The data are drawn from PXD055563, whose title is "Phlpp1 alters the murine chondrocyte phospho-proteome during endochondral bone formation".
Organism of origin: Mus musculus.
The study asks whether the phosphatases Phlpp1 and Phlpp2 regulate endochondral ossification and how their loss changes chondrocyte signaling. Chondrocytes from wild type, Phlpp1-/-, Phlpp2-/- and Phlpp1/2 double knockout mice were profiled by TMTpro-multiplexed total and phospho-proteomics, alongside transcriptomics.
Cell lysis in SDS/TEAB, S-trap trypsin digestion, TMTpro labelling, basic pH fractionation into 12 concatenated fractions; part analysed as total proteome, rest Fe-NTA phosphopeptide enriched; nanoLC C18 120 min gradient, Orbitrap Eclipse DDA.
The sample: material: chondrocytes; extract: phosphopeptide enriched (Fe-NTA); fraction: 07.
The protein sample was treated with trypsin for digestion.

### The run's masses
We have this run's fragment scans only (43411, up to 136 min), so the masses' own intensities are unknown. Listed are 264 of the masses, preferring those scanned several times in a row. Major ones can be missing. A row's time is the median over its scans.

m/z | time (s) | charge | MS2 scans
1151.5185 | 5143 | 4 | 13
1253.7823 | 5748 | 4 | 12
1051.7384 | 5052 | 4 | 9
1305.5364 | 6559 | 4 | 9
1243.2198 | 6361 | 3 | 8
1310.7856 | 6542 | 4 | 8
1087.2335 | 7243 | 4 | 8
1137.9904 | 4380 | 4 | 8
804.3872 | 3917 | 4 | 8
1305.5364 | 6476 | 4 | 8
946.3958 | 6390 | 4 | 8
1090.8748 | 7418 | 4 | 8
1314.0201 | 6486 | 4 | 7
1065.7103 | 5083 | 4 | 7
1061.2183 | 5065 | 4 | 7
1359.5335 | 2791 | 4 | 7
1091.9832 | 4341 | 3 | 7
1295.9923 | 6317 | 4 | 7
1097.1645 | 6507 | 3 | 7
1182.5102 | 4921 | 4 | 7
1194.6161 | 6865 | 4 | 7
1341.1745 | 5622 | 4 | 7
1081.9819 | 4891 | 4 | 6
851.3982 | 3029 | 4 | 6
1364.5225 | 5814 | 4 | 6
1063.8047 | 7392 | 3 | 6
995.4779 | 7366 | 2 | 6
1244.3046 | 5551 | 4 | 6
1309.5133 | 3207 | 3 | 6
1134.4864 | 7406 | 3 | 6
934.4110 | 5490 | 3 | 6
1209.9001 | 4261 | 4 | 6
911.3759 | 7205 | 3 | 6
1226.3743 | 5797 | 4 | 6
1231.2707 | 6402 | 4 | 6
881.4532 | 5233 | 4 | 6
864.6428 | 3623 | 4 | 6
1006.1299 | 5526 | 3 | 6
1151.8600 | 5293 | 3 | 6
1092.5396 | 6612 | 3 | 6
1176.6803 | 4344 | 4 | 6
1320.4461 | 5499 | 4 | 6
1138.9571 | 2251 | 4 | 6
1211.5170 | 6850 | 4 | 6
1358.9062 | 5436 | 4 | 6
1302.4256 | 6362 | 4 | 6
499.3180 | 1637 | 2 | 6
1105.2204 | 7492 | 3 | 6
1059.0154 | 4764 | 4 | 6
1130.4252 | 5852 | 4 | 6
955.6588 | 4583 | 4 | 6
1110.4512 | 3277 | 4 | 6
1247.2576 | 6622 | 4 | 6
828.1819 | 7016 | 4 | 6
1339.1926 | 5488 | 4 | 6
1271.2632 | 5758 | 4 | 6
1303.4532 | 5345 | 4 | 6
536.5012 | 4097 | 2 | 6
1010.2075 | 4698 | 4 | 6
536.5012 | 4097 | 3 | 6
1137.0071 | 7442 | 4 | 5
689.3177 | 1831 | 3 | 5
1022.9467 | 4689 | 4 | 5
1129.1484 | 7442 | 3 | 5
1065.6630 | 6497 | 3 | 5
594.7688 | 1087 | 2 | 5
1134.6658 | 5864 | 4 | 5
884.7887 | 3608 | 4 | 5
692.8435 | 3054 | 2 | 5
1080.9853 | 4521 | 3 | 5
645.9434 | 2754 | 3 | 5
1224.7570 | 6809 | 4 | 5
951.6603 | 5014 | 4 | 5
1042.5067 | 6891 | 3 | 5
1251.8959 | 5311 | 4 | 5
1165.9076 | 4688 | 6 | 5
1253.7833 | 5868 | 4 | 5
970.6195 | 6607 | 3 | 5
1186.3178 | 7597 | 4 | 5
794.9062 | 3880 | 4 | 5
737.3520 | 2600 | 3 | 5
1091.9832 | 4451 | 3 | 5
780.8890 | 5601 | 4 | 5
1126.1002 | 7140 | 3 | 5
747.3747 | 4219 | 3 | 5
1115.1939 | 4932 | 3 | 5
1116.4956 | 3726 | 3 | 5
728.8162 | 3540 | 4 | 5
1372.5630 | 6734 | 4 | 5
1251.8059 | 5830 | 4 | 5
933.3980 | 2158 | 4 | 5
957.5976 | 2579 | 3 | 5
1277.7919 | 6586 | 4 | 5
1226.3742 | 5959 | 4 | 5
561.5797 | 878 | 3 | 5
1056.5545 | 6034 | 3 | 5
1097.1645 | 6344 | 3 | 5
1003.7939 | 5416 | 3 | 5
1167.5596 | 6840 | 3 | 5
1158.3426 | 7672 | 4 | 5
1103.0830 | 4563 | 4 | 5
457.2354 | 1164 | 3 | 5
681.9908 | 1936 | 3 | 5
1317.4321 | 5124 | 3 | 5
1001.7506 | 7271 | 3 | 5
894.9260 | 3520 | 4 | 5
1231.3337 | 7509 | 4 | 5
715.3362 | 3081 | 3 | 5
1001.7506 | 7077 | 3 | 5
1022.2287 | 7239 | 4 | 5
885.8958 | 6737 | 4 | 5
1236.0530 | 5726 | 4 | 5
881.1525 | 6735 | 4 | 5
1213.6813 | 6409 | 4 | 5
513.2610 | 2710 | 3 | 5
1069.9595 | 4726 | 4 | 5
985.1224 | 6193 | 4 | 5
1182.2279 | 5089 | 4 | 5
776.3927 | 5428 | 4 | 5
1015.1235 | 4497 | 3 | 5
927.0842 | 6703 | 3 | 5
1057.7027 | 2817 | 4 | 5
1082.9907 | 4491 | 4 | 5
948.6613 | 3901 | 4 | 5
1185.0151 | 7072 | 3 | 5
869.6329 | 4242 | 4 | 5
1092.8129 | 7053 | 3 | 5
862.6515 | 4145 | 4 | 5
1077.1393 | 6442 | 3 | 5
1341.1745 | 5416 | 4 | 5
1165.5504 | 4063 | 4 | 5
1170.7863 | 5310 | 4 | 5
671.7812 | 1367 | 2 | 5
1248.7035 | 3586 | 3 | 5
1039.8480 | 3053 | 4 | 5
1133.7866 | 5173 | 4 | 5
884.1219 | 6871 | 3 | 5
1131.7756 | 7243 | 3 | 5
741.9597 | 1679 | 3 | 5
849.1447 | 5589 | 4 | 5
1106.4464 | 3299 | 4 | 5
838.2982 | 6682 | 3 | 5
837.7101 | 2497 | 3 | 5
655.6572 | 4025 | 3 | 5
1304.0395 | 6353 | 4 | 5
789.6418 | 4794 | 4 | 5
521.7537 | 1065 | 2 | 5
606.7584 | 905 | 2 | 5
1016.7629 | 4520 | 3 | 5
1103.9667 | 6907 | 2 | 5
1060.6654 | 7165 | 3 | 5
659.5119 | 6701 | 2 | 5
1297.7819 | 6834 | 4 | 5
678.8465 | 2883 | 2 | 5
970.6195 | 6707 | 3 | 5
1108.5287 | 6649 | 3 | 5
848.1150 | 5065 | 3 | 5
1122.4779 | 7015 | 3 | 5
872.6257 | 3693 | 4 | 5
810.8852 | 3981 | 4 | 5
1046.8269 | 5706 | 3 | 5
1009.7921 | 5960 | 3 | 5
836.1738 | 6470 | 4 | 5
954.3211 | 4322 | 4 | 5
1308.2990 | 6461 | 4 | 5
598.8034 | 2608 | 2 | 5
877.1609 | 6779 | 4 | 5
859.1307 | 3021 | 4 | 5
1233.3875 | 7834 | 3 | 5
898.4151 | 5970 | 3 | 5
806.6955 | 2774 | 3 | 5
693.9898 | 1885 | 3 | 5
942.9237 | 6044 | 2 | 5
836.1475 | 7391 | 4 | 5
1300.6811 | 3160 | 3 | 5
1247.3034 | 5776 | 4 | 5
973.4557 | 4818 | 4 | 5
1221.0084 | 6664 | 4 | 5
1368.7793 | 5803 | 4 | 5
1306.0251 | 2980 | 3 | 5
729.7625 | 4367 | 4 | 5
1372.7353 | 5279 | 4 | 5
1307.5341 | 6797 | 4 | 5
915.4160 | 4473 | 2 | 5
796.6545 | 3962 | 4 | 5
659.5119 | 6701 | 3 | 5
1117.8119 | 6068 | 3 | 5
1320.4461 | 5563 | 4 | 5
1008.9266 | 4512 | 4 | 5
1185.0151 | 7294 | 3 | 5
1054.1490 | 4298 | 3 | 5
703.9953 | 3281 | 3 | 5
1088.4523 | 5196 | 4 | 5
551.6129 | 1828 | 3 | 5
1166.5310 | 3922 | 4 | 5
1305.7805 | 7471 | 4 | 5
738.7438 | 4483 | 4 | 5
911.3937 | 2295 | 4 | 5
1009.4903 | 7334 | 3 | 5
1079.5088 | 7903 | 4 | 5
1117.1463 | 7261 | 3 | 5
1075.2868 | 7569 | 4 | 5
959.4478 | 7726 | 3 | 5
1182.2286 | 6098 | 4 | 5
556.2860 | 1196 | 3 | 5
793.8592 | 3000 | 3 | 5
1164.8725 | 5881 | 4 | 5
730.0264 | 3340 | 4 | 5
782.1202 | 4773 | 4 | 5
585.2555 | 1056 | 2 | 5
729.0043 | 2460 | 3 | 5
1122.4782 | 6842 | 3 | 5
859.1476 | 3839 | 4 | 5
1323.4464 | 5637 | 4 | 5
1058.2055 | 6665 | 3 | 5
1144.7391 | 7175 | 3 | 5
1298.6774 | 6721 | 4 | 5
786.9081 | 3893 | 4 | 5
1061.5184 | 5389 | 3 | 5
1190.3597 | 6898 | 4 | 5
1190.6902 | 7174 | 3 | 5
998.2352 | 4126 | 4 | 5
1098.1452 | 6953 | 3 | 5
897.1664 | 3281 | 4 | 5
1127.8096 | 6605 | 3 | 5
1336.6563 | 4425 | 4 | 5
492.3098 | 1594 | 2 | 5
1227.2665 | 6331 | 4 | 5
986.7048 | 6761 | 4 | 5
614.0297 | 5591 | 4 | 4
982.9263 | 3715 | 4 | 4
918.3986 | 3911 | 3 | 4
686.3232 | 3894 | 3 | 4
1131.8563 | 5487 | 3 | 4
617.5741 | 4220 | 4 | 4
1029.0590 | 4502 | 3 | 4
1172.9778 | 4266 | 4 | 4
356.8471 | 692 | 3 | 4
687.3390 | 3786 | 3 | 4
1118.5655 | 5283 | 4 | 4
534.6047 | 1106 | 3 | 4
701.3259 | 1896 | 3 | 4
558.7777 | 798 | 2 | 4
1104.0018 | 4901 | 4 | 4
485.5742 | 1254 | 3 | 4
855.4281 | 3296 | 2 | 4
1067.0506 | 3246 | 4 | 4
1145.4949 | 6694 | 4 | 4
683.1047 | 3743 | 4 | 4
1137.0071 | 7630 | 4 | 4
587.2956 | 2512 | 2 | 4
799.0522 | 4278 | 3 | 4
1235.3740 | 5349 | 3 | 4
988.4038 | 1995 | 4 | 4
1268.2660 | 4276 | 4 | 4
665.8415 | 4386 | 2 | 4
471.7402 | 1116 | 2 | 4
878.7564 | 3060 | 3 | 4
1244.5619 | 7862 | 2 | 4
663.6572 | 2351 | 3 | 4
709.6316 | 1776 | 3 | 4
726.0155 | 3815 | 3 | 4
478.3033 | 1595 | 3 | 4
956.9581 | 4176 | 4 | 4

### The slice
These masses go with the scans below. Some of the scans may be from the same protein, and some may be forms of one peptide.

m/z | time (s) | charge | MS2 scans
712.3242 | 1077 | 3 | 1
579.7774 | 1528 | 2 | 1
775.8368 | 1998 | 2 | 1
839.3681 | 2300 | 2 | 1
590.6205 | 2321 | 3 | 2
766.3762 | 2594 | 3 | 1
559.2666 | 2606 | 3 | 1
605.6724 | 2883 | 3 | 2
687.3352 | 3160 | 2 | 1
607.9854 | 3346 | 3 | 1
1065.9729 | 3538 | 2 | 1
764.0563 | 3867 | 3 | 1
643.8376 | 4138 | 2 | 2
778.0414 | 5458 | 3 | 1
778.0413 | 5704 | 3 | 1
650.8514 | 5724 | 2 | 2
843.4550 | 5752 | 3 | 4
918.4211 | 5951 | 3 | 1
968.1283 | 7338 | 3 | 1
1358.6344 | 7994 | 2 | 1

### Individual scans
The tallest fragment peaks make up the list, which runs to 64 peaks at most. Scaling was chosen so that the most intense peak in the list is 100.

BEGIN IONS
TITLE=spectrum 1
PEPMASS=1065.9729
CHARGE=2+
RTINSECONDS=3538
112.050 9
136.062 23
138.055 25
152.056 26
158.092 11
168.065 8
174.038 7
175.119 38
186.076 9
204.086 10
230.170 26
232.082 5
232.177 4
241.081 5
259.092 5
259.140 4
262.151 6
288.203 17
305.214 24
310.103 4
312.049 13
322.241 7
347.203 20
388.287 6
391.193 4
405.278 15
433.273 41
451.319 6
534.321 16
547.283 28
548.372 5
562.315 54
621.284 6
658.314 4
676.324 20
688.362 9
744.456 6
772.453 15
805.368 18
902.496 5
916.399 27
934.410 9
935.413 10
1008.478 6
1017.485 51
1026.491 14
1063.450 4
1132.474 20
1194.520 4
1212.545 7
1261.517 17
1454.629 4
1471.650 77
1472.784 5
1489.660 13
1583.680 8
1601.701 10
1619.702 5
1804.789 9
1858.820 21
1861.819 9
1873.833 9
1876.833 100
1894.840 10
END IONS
Assignments: 175.119 = y1 +R; 347.203 = y3 +AT; 547.283 = y5 +AE; 676.324 = y6 +E; 805.368 = y7 +E; 934.410 = y8 +E; 1063.450 = y9 +E; 433.273 = b1 +(tmtpro)-Q; 562.315 = b2 +E; 772.453 = b4 +PI; 158.092 = y1-NH3; 259.140 = y2-NH3; 658.314 = y6-H2O; 916.399 = y8-H2O; 1132.474 = y10-H3PO4; 1261.517 = y11-H3PO4; 1471.650 = y13-H3PO4; 405.278 = a1; 534.321 = a2; 744.456 = a4; 241.081 = int(EE-H2O); 259.092 = int(EE); 305.214 = cleaved tag; 935.413 = y8 13C
Best candidate: (tmtpro)-QEPIES(ph)EEEEAEATR
Confidence: 99%
Competing matches: none found

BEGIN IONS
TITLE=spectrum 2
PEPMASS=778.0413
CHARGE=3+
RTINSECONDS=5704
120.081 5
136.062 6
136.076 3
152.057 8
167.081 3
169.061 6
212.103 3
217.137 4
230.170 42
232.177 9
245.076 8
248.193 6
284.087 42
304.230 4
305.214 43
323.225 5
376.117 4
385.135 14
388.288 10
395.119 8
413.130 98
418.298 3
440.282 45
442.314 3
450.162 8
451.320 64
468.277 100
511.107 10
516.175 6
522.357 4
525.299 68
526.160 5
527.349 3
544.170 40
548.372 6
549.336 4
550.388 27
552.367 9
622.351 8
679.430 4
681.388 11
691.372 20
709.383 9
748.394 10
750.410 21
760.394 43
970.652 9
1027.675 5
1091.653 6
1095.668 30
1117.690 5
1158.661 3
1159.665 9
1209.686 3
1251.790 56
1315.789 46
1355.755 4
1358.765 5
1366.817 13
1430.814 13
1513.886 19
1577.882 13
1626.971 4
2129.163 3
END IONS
Assignments: 451.320 = y1 +K(tmtpro); 442.314 = y2++ +K(tmtpro); 970.652 = y3 +S; 1117.690 = y4 +M(ox); 1315.789 = y6 +PT; 1430.814 = y7 +D; 1577.882 = y8 +F; 511.107 = b4; 1251.790 = y6-CH4SO; 1366.817 = y7-CH4SO; 1513.886 = y8-CH4SO; 1626.971 = y9-CH4SO; 169.061 = b2-H3PO4; 284.087 = b3-H3PO4; 413.130 = b4-H3PO4; 544.170 = b5-H3PO4; 376.117 = int(DEM); 120.081 = imm F; 305.214 = cleaved tag
Best candidate: (ac)-S(ph)GDEMIFDPTM(ox)SK(tmtpro)K(tmtpro)
Confidence: 99%
Competing matches: none found

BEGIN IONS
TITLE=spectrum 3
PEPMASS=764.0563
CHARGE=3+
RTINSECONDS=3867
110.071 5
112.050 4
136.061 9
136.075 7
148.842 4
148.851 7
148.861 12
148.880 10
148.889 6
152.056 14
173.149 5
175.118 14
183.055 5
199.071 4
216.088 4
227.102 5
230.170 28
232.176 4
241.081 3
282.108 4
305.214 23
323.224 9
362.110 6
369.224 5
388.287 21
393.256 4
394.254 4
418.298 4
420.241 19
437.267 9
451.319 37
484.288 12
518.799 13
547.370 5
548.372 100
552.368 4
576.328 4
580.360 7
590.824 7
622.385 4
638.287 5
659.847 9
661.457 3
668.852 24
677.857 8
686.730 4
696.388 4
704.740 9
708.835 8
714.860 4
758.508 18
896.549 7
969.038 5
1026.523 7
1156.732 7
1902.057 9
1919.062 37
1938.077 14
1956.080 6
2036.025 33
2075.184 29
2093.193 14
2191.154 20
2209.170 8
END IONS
Assignments: 451.319 = y1 +K(tmtpro); 548.372 = y2 +P; 661.457 = y3 +L; 758.508 = y4 +P; 420.241 = b1 +(tmtpro)-D; 484.288 = b3++ +K(tmtpro)D; 518.799 = b4-H3PO4++; 590.824 = b6-H3PO4++; 305.214 = cleaved tag
Best candidate: (tmtpro)-DK(tmtpro)DS(ph)GSSS(ph)PLPK(tmtpro)
Confidence: 75%
Competing matches: (tmtpro)-DK(tmtpro)DS(ph)GSS(ph)SPLPK(tmtpro) (prob. 20%)
These differ only in where the modification sits.

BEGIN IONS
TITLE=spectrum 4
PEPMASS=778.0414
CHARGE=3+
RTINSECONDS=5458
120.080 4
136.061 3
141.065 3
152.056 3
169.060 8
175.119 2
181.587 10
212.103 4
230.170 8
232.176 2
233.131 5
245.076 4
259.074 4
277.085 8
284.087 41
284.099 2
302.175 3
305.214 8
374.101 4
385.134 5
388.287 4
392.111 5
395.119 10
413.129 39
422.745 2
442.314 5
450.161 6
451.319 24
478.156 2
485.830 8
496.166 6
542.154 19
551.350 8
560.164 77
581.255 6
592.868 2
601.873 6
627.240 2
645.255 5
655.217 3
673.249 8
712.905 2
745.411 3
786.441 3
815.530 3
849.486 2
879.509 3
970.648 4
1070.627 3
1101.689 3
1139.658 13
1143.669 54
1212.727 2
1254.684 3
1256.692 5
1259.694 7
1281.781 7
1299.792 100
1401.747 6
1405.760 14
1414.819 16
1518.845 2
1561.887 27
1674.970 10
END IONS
Same precursor as scan 2, but 4 min earlier. A modification may sit on another residue here, which would move the fragments between the two sites. The peaks in common include that scan's y1, y2++ and y3.
Assignments: 451.319 = y1 +K(tmtpro); 442.314 = y2++ +K(tmtpro); 970.648 = y3 +S; 485.830 = y3++; 1101.689 = y4 +M; 551.350 = y4++; 601.873 = y5++ +T; 1299.792 = y6 +P; 1414.819 = y7 +D; 1561.887 = y8 +F; 1674.970 = y9 +I; 592.868 = y5-H2O++; 1281.781 = y6-H2O; 169.060 = b2-H3PO4; 284.087 = b3-H3PO4; 413.129 = b4-H3PO4; 560.164 = b5-H3PO4; 673.249 = b6-H3PO4; 245.076 = int(DE); 259.074 = int(EM(ox)-H2O); 277.085 = int(EM(ox)); 374.101 = int(DEM(ox)-H2O); 392.111 = int(DEM(ox)); 849.486 = int(PTMSK(tmtpro)); 120.080 = imm F; 305.214 = cleaved tag
Best candidate: (ac)-S(ph)GDEM(ox)IFDPTMSK(tmtpro)K(tmtpro)
Confidence: 99%
Competing matches: none found

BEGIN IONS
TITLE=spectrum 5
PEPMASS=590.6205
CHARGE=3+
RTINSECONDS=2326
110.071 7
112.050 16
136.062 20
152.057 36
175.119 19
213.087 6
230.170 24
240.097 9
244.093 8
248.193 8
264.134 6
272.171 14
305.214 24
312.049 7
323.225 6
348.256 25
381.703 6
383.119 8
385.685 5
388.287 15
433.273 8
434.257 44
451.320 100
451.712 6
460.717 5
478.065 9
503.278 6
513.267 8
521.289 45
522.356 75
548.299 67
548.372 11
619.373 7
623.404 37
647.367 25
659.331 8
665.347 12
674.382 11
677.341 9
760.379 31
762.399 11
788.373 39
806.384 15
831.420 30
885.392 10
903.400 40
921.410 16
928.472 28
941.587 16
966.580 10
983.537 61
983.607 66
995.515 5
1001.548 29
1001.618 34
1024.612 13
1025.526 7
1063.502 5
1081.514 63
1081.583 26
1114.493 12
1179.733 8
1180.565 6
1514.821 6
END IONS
Assignments: 451.320 = y1 +K(tmtpro); 522.356 = y2 +A; 623.404 = y3 +T; 434.257 = b1 +(tmtpro)-E; 521.289 = b2 +S; 503.278 = b2-H2O; 677.341 = b4-H3PO4; 806.384 = b5-H3PO4; 921.410 = b6-H3PO4; 305.214 = cleaved tag
Best candidate: (tmtpro)-ESSS(ph)EDQTAK(tmtpro)
Confidence: 50%
Competing matches: (tmtpro)-ESS(ph)SEDQTAK(tmtpro) (prob. 45%)
These differ only in where the modification sits.

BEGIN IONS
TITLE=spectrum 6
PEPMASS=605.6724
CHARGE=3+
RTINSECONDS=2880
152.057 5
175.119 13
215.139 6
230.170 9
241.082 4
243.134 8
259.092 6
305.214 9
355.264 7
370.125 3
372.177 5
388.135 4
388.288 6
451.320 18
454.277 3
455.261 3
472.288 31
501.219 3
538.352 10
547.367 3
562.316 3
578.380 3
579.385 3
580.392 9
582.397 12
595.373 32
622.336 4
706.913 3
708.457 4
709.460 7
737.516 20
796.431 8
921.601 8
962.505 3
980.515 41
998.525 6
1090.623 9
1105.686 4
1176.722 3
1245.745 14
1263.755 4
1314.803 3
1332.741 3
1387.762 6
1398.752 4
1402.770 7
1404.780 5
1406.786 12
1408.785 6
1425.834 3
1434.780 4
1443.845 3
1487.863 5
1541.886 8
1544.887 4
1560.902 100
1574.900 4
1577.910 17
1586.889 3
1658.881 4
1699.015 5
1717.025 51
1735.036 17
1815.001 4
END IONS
Assignments: 175.119 = y1 +R; 472.288 = y4 +PTV; 737.516 = b1 +(tmtpro)-K(tmtpro); 921.601 = b3 +PS; 1105.686 = b5 +PS; 1176.722 = b6 +A; 454.277 = y4-H2O; 455.261 = y4-NH3; 796.431 = y8-H3PO4; 980.515 = y10-H3PO4; 1245.745 = b7-H3PO4; 1443.845 = b9-H3PO4; 1815.001 = prec; 305.214 = cleaved tag
Best candidate: (tmtpro)-K(tmtpro)PSPSAS(ph)PTVR
Confidence: 99%
Competing matches: none found

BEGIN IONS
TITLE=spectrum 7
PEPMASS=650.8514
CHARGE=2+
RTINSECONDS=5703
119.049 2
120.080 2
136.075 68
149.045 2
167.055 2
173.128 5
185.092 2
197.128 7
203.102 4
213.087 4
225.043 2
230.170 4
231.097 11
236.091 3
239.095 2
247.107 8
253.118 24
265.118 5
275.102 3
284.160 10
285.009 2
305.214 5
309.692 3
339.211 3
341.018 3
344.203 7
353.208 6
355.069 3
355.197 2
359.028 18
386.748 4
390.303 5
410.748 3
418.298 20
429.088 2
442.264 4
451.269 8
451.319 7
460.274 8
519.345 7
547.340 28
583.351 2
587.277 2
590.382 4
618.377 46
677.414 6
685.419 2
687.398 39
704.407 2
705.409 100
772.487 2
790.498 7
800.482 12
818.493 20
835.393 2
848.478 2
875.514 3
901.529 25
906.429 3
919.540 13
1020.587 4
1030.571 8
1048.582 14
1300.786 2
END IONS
Assignments: 253.118 = y2 +YA; 418.298 = b1 +(tmtpro)-L; 547.340 = b2 +E; 618.377 = b3 +A; 705.409 = b4 +S; 818.493 = b5 +I; 919.540 = b6 +T; 1048.582 = b7 +E; 687.398 = b4-H2O; 800.482 = b5-H2O; 901.529 = b6-H2O; 1030.571 = b7-H2O; 390.303 = a1; 519.345 = a2; 590.382 = a3; 677.414 = a4; 790.498 = a5; 1020.587 = a7; 203.102 = int(TE-CO); 213.087 = int(TE-H2O); 231.097 = int(TE); 136.075 = imm Y; 305.214 = cleaved tag
Best candidate: (tmtpro)-LEASITEYA
Confidence: 99%
Competing matches: none found

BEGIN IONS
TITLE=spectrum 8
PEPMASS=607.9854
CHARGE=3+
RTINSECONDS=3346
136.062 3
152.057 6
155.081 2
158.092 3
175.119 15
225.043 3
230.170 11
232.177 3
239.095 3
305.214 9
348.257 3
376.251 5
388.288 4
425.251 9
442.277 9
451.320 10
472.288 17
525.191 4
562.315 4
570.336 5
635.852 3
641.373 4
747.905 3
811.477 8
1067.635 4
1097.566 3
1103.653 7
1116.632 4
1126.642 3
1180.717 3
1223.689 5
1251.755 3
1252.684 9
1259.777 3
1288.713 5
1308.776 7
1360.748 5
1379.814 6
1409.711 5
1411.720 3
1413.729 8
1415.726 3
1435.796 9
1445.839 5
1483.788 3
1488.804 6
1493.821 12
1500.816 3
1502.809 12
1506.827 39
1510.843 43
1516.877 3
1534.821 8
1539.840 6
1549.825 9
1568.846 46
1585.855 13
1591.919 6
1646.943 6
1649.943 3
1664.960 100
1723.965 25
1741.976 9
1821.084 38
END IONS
Assignments: 175.119 = y1 +R; 472.288 = y4 +PSL; 1126.642 = b4; 158.092 = y1-NH3; 1252.684 = b6-H3PO4; 1549.825 = b9-H3PO4; 305.214 = cleaved tag
Best candidate: (tmtpro)-EMEK(tmtpro)GS(ph)PSLR
Confidence: 90%
Competing matches: none found

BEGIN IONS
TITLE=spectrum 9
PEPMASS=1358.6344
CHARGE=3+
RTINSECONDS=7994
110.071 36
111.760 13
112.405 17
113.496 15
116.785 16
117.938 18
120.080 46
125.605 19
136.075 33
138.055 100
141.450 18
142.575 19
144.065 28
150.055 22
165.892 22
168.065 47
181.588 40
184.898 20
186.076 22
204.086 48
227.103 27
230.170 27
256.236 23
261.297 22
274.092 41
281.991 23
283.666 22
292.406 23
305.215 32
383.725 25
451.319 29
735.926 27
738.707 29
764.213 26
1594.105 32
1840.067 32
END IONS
Assignments: nothing assigned
Best candidate: unknown

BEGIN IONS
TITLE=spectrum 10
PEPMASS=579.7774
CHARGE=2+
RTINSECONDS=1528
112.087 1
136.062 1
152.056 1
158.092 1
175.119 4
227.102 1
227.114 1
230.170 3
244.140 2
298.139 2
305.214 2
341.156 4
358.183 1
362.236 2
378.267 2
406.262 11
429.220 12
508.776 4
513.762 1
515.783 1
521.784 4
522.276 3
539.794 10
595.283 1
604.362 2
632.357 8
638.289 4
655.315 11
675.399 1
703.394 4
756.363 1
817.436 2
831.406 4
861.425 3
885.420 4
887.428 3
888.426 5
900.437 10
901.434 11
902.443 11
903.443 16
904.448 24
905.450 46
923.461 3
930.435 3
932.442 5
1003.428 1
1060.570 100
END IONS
Assignments: 175.119 = y1 +R; 406.262 = b1 +(tmtpro)-T; 632.357 = b3 +PE; 703.394 = b4 +A; 817.436 = b5 +N; 158.092 = y1-NH3; 244.140 = y2-H3PO4; 358.183 = y3-H3PO4; 429.220 = y4-H3PO4; 655.315 = y6-H3PO4; 378.267 = a1; 604.362 = a3; 675.399 = a4; 112.087 = imm R-NH3; 305.214 = cleaved tag
Best candidate: (tmtpro)-TPEANS(ph)R
Confidence: 99%
Competing matches: none found

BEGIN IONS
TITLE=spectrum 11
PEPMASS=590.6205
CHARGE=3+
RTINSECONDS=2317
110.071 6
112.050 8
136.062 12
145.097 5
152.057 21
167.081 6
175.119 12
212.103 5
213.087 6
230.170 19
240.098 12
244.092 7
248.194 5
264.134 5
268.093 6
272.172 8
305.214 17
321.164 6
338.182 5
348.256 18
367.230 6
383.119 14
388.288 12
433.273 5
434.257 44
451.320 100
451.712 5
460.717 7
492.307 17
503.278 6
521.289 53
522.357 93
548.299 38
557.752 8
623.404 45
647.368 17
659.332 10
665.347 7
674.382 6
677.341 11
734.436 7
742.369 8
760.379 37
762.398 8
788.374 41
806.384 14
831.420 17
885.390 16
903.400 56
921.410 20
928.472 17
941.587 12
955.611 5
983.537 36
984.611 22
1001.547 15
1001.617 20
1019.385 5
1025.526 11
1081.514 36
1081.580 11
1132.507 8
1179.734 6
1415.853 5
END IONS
Assignments: 451.320 = y1 +K(tmtpro); 522.357 = y2 +A; 623.404 = y3 +T; 434.257 = b1 +(tmtpro)-E; 521.289 = b2 +S; 1019.385 = b6; 734.436 = y4-NH3; 367.230 = y4-H2O++; 503.278 = b2-H2O; 677.341 = b4-H3PO4; 806.384 = b5-H3PO4; 921.410 = b6-H3PO4; 305.214 = cleaved tag
Best candidate: (tmtpro)-ESSS(ph)EDQTAK(tmtpro)
Confidence: 50%
Competing matches: (tmtpro)-ESS(ph)SEDQTAK(tmtpro) (prob. 50%)
These differ only in where the modification sits.

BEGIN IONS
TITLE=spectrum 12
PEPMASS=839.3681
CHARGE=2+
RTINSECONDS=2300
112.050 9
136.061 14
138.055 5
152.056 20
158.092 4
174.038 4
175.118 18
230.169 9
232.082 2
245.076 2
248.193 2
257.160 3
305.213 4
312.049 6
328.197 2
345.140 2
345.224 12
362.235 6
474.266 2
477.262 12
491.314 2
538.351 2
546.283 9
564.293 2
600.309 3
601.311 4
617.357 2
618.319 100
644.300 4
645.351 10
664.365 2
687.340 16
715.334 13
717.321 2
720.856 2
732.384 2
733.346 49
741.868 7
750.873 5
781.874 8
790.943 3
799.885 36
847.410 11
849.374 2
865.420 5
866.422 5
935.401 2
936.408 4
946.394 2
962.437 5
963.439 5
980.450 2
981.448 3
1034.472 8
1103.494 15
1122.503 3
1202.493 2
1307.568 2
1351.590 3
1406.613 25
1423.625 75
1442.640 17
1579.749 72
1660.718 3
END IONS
Assignments: 175.118 = y1 +R; 345.224 = y3 +AV; 474.266 = y4 +E; 618.319 = y6 +GS; 733.346 = y7 +N(deam); 362.235 = b1 +(tmtpro)-G; 477.262 = b2 +D; 564.293 = b3 +S; 158.092 = y1-NH3; 257.160 = y2-NH3; 328.197 = y3-NH3; 600.309 = y6-H2O; 715.334 = y7-H2O; 1103.494 = y11-H3PO4; 546.283 = b3-H2O; 645.351 = b4-H2O; 732.384 = b5-H3PO4; 847.410 = b6-H3PO4; 962.437 = b7-H3PO4; 345.140 = int(GSEA); 305.213 = cleaved tag; 963.439 = b7-H3PO4 13C
Best candidate: (tmtpro)-GDSVS(ph)DN(deam)GSEAVR
Confidence: 90%
Competing matches: none found

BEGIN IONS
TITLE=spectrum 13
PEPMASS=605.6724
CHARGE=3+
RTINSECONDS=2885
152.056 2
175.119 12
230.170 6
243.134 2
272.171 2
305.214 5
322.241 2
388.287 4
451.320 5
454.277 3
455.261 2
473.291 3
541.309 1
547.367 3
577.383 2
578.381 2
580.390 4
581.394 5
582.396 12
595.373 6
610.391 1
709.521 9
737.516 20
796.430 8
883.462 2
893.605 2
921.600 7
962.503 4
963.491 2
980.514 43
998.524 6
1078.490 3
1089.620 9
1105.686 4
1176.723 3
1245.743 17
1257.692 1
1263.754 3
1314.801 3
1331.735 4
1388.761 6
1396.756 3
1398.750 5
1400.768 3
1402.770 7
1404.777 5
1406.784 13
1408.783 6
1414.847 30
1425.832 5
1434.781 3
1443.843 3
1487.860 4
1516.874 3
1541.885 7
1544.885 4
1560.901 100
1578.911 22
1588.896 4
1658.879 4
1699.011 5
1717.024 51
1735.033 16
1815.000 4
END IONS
The same precursor as scan 6 and at about the same time. Shared peaks include scan 6's b1, b3, b5, b6 and y1.
Assignments: 175.119 = y1 +R; 1078.490 = y10; 737.516 = b1 +(tmtpro)-K(tmtpro); 921.600 = b3 +PS; 1105.686 = b5 +PS; 1176.723 = b6 +A; 454.277 = y4-H2O; 455.261 = y4-NH3; 541.309 = y5-H3PO4; 796.430 = y8-H3PO4; 883.462 = y9-H3PO4; 980.514 = y10-H3PO4; 1245.743 = b7-H3PO4; 1443.843 = b9-H3PO4; 709.521 = a1; 893.605 = a3; 1815.000 = prec; 305.214 = cleaved tag
Best candidate: (tmtpro)-K(tmtpro)PSPSAS(ph)PTVR
Confidence: 95%
Competing matches: none found

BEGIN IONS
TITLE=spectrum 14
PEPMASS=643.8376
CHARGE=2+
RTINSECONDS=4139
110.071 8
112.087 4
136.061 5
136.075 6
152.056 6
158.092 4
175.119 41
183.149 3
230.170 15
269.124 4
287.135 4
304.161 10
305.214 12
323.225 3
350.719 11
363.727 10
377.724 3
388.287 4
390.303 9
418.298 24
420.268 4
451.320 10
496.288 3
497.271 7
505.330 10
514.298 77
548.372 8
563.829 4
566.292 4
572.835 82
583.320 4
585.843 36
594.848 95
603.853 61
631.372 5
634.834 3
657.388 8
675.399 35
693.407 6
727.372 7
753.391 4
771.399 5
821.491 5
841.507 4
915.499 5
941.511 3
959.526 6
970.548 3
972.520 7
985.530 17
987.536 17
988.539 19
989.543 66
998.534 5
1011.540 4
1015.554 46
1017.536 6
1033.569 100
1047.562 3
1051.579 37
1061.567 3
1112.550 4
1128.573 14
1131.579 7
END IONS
Assignments: 175.119 = y1 +R; 304.161 = y2 +E; 514.298 = y4 +PL; 418.298 = b1 +(tmtpro)-L; 505.330 = b2 +S; 1112.550 = b7; 158.092 = y1-NH3; 287.135 = y2-NH3; 496.288 = y4-H2O; 497.271 = y4-NH3; 583.320 = y5-H3PO4; 771.399 = y7-H3PO4; 675.399 = b4-H3PO4; 390.303 = a1; 594.848 = prec-H3PO4++; 634.834 = prec-H2O++; 112.087 = imm R-NH3; 305.214 = cleaved tag
Best candidate: (tmtpro)-LSTS(ph)PLER
Confidence: 90%
Competing matches: (tmtpro)-LST(ph)SPLER (prob. 5%)
These differ only in where the modification sits.

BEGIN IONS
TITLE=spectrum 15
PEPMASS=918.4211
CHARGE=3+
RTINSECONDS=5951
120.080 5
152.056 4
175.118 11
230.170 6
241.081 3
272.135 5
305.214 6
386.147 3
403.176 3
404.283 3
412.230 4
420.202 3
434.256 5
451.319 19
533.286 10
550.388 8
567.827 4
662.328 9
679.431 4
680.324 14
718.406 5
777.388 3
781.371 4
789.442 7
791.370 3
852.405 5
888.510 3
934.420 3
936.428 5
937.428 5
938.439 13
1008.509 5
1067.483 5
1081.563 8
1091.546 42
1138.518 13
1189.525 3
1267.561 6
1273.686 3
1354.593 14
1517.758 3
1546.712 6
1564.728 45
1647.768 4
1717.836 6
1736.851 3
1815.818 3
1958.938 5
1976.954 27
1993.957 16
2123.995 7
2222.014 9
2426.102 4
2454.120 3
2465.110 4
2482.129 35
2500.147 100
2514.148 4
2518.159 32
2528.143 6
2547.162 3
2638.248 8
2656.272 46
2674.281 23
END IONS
Assignments: 175.118 = y1 +R; 420.202 = y3 +MN; 533.286 = y4 +I; 662.328 = y5 +E; 791.370 = y6 +E; 938.439 = y7 +F; 1067.483 = y8 +E; 1138.518 = y9 +A; 1267.561 = y10 +E; 1354.593 = y11 +S; 1564.728 = y13 +PL; 434.256 = b1 +(tmtpro)-E; 680.324 = b3 +MD; 781.371 = b4 +T; 852.405 = b5 +A; 1008.509 = b6 +R; 1189.525 = b7 +T(ph); 1815.818 = b13; 2465.110 = b18; 272.135 = y2-NH3; 403.176 = y3-NH3; 1546.712 = y13-H2O; 1647.768 = y14-H3PO4; 2222.014 = y19-H3PO4; 1091.546 = b7-H3PO4; 1517.758 = b11-H3PO4; 1717.836 = b13-H3PO4; 1993.957 = b15-H3PO4; 120.080 = imm F; 305.214 = cleaved tag
Best candidate: (tmtpro)-EMDTART(ph)PLSEAEFEEIMNR
Confidence: 99%
Competing matches: none found

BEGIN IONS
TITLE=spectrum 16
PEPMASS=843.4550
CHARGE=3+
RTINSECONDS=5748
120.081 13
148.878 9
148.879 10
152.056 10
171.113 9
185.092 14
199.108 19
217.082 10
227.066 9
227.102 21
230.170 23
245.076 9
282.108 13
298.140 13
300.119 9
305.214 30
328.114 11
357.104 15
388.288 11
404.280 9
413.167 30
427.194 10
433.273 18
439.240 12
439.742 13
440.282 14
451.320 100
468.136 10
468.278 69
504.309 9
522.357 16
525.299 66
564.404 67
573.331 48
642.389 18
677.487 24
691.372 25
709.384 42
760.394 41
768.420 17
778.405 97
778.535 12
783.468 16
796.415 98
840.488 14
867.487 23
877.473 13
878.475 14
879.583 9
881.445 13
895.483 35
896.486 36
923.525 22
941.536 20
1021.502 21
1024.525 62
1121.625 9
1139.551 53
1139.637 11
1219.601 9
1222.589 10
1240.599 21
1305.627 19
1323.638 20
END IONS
Assignments: 451.320 = y1 +K(tmtpro); 564.404 = y2 +L; 677.487 = y3 +L; 778.535 = y4 +T; 879.583 = y5 +T; 433.273 = b1 +(tmtpro)-Q; 504.309 = b2 +A; 881.445 = b5 +S(ph)PL; 573.331 = b3-H3PO4; 783.468 = b5-H3PO4; 840.488 = b6-H3PO4; 941.536 = b7-H3PO4; 1021.502 = b7-H2O; 1139.637 = b9-H3PO4; 1219.601 = b9-H2O; 298.140 = int(PEA); 413.167 = int(PEAD); 305.214 = cleaved tag
Best candidate: (tmtpro)-QAS(ph)PLGTPTPEADTTLLK(tmtpro)
Confidence: 99%
Competing matches: none found

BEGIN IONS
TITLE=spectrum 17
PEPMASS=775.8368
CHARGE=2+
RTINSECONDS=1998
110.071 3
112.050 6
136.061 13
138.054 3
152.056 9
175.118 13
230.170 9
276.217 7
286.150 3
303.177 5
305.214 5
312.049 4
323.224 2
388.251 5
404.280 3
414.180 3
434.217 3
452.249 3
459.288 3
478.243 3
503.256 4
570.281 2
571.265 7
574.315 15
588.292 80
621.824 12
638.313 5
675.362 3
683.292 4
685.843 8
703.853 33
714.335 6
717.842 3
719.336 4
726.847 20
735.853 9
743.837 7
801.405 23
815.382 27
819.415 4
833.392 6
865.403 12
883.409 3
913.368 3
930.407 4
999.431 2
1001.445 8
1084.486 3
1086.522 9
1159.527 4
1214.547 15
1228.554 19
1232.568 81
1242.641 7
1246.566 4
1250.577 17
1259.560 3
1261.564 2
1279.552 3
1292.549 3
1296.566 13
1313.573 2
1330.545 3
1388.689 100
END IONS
Assignments: 175.118 = y1 +R; 303.177 = y2 +Q; 434.217 = y3 +M; 588.292 = y5 +PG; 452.249 = b1 +(tmtpro)-M(ox); 638.313 = b3 +AD; 286.150 = y2-NH3; 571.265 = y5-NH3; 714.335 = y7-H3PO4; 815.382 = y8-H3PO4; 930.407 = y9-H3PO4; 1001.445 = y10-H3PO4; 459.288 = b2-CH4SO; 574.315 = b3-CH4SO; 675.362 = b4-CH4SO; 865.403 = b6-H3PO4; 726.847 = prec-H3PO4++; 743.837 = prec-CH4SO++; 414.180 = int(PGMQ); 305.214 = cleaved tag
Best candidate: (tmtpro)-M(ox)ADTGS(ph)PGMQR
Confidence: 98%
Competing matches: none found

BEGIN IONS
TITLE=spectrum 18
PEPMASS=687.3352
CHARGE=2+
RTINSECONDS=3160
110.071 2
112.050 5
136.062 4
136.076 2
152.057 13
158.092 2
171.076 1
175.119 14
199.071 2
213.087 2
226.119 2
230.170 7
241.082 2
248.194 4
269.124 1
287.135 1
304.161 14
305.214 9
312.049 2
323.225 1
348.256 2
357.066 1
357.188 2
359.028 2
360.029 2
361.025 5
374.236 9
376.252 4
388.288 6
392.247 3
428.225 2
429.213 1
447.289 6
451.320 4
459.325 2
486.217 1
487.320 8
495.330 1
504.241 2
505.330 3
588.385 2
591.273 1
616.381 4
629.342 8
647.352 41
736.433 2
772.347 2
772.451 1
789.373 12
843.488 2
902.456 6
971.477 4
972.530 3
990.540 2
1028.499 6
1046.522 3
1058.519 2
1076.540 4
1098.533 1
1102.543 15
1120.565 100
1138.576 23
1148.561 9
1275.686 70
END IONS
Assignments: 175.119 = y1 +R; 304.161 = y2 +E; 504.241 = y4 +AE; 591.273 = y5 +S; 789.373 = y7 +PT; 902.456 = y8 +L; 158.092 = y1-NH3; 287.135 = y2-NH3; 772.347 = y7-NH3; 487.320 = b2-H3PO4; 772.451 = b5-H3PO4; 843.488 = b6-H3PO4; 972.530 = b7-H3PO4; 305.214 = cleaved tag
Best candidate: (tmtpro)-S(ph)LPTSAEER
Confidence: 90%
Competing matches: none found

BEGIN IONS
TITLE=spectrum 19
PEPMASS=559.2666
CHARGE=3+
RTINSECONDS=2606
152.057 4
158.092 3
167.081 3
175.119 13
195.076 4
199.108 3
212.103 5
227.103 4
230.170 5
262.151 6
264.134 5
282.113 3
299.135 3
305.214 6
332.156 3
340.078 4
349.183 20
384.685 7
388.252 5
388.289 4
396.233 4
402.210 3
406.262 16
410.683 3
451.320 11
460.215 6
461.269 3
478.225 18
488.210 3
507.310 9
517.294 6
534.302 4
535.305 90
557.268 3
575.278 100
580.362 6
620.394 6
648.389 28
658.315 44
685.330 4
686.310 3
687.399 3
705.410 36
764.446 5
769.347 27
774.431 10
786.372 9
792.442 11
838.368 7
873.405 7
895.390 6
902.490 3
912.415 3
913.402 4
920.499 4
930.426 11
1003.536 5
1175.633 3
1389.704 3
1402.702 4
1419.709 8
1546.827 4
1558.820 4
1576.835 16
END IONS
Assignments: 175.119 = y1 +R; 262.151 = y2 +S; 349.183 = y3 +S; 478.225 = y4 +E; 575.278 = y5 +P; 406.262 = b1 +(tmtpro)-T; 535.305 = b2 +E; 648.389 = b3 +L; 705.410 = b4 +G; 792.442 = b5 +S; 920.499 = b6 +Q; 158.092 = y1-NH3; 332.156 = y3-NH3; 460.215 = y4-H2O; 557.268 = y5-H2O; 658.315 = y6-H3PO4; 786.372 = y7-H3PO4; 873.405 = y8-H3PO4; 930.426 = y9-H3PO4; 517.294 = b2-H2O; 687.399 = b4-H2O; 774.431 = b5-H2O; 902.490 = b6-H2O; 1003.536 = b7-H3PO4; 507.310 = a2; 620.394 = a3; 764.446 = a5; 199.108 = int(PE-CO); 227.103 = int(PE); 305.214 = cleaved tag
Best candidate: (tmtpro)-TELGSQT(ph)PESSR
Confidence: 99%
Competing matches: none found

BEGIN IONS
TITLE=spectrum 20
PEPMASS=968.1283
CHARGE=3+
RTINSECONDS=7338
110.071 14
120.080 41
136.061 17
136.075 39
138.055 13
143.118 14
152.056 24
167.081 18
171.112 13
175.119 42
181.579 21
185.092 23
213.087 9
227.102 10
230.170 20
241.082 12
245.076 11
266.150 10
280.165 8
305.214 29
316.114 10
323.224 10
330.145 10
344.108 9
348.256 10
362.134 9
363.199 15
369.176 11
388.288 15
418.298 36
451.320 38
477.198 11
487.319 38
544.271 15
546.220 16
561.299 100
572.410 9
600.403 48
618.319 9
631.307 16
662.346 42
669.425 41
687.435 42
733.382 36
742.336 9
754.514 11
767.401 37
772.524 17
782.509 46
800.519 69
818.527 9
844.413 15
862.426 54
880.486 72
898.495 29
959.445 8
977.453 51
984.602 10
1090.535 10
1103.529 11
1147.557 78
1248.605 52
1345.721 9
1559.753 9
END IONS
Assignments: 175.119 = y1 +R; 363.199 = y3 +ST; 561.299 = y5 +PT; 662.346 = y6 +T; 733.382 = y7 +A; 862.426 = y8 +E; 977.453 = y9 +D; 1090.535 = y10 +L; 1147.557 = y11 +G; 1248.605 = y12 +T; 418.298 = b1 +(tmtpro)-L; 898.495 = b5; 544.271 = y5-NH3; 844.413 = y8-H2O; 959.445 = y9-H2O; 1559.753 = y15-H3PO4; 487.319 = b2-H3PO4; 600.403 = b3-H3PO4; 687.435 = b4-H3PO4; 767.401 = b4-H2O; 800.519 = b5-H3PO4; 880.486 = b5-H2O; 984.602 = b7-H3PO4; 143.118 = int(GL-CO); 167.081 = int(PS-H2O); 171.112 = int(GL); 185.092 = int(PS); 245.076 = int(DE); 316.114 = int(DEA); 477.198 = int(PSYE); 136.075 = imm Y; 305.214 = cleaved tag
Best candidate: (tmtpro)-LS(ph)ISLPSYES(ph)LTGLDEATPTSTR
Confidence: 55%
Competing matches: (tmtpro)-LS(ph)ISLPSY(ph)ESLTGLDEATPTSTR (prob. 30%); (tmtpro)-LS(ph)ISLPS(ph)YESLTGLDEATPTSTR (prob. 10%)
These differ only in where the modification sits.

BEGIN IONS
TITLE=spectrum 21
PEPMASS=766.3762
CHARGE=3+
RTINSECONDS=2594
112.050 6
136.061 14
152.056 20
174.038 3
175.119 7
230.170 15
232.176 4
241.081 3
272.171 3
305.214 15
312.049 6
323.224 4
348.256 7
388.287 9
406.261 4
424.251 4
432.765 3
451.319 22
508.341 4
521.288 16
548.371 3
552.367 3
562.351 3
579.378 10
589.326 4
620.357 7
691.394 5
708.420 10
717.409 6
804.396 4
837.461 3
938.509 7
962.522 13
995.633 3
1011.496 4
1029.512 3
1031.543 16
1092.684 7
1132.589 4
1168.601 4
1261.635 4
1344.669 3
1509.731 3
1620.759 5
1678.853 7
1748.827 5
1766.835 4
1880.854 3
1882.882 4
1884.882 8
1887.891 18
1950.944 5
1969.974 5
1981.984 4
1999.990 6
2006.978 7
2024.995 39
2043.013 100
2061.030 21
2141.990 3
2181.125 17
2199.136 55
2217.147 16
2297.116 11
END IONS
Assignments: 451.319 = y1 +K(tmtpro); 579.378 = y2 +Q; 708.420 = y3 +E; 837.461 = y4 +E; 938.509 = y5 +T; 1168.601 = y7 +TE; 406.261 = b1 +(tmtpro)-T; 521.288 = b2 +D; 620.357 = b3 +V; 691.394 = b4 +A; 424.251 = b5++ +R; 962.522 = b6 +D; 562.351 = y2-NH3; 1678.853 = y12-H3PO4; 1031.543 = b7-H3PO4; 1132.589 = b8-H3PO4; 1261.635 = b9-H3PO4; 1620.759 = b12-H3PO4; 1748.827 = b13-H3PO4; 2297.116 = prec; 305.214 = cleaved tag
Best candidate: (tmtpro)-TDVARDS(ph)TETEEQK(tmtpro)
Confidence: 98%
Competing matches: none found

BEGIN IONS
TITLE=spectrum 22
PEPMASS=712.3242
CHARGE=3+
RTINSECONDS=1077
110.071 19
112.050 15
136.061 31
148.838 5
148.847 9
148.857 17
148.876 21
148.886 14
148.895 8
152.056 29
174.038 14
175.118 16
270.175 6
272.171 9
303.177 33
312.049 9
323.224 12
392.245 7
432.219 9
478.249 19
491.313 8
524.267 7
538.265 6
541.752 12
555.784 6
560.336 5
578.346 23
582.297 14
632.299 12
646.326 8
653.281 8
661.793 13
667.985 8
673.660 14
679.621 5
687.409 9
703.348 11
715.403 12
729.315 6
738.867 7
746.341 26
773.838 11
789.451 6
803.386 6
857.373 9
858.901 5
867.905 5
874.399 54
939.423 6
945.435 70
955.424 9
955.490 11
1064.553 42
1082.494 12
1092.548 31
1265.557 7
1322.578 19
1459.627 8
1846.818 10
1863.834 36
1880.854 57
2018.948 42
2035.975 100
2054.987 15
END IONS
Assignments: 175.118 = y1 +R; 303.177 = y2 +Q; 432.219 = y3 +E; 632.299 = y5 +AE; 746.341 = y6 +N; 874.399 = y7 +Q; 945.435 = y8 +A; 1082.494 = y9 +H; 541.752 = y9++; 392.245 = b1 +(tmtpro)-S; 491.313 = b2 +V; 578.346 = b3 +S; 715.403 = b4 +H; 939.423 = b6 +GS(ph); 729.315 = y6-NH3; 857.373 = y7-NH3; 1265.557 = y11-H3PO4; 1322.578 = y12-H3PO4; 661.793 = y12-H3PO4++; 1459.627 = y13-H3PO4; 773.838 = y14-H3PO4++; 560.336 = b3-H2O; 955.490 = b7-H3PO4; 478.249 = b7-H3PO4++; 1092.548 = b8-H3PO4; 582.297 = b9-H3PO4++; 646.326 = b10-H3PO4++; 703.348 = b11-H3PO4++; 738.867 = b12-H3PO4++; 803.386 = b13-H3PO4++; 867.905 = b14-H3PO4++; 687.409 = a4; 110.071 = imm H
Best candidate: (tmtpro)-SVSHGS(ph)NHAQNAEEQR
Confidence: 99%
Competing matches: none found

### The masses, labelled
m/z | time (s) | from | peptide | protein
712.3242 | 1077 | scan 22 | (tmtpro)-SVSHGS(ph)NHAQNAEEQR | Prrc2c
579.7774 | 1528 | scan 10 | (tmtpro)-TPEANS(ph)R | Kif1b
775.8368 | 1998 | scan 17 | (tmtpro)-M(ox)ADTGS(ph)PGMQR | Kif1b
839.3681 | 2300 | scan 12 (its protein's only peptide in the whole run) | (tmtpro)-GDSVS(ph)DN(deam)GSEAVR | Pdcd4 (rests on one peptide)
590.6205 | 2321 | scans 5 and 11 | (tmtpro)-ESSS(ph)EDQTAK(tmtpro) (site uncertain) | Prrc2c
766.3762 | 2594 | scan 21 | (tmtpro)-TDVARDS(ph)TETEEQK(tmtpro) | Prrc2c
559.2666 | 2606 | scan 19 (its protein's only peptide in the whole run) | (tmtpro)-TELGSQT(ph)PESSR | Kansl2 (rests on one peptide)
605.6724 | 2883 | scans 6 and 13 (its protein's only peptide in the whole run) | (tmtpro)-K(tmtpro)PSPSAS(ph)PTVR | Micall1 (rests on one peptide)
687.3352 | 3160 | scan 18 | (tmtpro)-S(ph)LPTSAEER | Prrc2c
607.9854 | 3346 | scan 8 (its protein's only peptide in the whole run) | (tmtpro)-EMEK(tmtpro)GS(ph)PSLR | Tbc1d14 (rests on one peptide)
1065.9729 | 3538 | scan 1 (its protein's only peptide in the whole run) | (tmtpro)-QEPIES(ph)EEEEAEATR | Hdac4 (rests on one peptide)
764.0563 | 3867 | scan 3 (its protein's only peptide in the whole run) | (tmtpro)-DK(tmtpro)DS(ph)GSSS(ph)PLPK(tmtpro) (site uncertain) | Glcci1 (rests on one peptide)
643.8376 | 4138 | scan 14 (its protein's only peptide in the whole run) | (tmtpro)-LSTS(ph)PLER (site uncertain) | Hdac4 (rests on one peptide)
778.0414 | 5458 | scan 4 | (ac)-S(ph)GDEM(ox)IFDPTMSK(tmtpro)K(tmtpro) | Eif2s2
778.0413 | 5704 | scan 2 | (ac)-S(ph)GDEMIFDPTM(ox)SK(tmtpro)K(tmtpro) | Eif2s2
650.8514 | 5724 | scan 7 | (tmtpro)-LEASITEYA | Txn
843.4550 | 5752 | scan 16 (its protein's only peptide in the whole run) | (tmtpro)-QAS(ph)PLGTPTPEADTTLLK(tmtpro) | Rem2 (rests on one peptide)
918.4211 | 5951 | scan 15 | (tmtpro)-EMDTART(ph)PLSEAEFEEIMNR | Cpsf6
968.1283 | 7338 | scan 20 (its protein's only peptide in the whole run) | (tmtpro)-LS(ph)ISLPSYES(ph)LTGLDEATPTSTR (site uncertain) | Tmem51 (rests on one peptide)
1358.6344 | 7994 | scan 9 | unlabelled | -

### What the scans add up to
- Scans 1 and 14: 2 peptides of Histone deacetylase 4 (Hdac4, Q6NZM9). These scans cover residues 395-402 and 557-571 of its 1076 residues.
- Scans 5, 11, 18, 21 and 22: 4 peptides of Protein PRRC2C (Prrc2c, Q3TLH4). These scans cover residues 348-357, 835-848, 878-886 and 899-914 of its 2846 residues.
- Scans 10 and 17: 2 peptides of Kinesin-like protein KIF1B (Kif1b, Q60575). These scans cover residues 1449-1459 and 1650-1656 of its 1816 residues.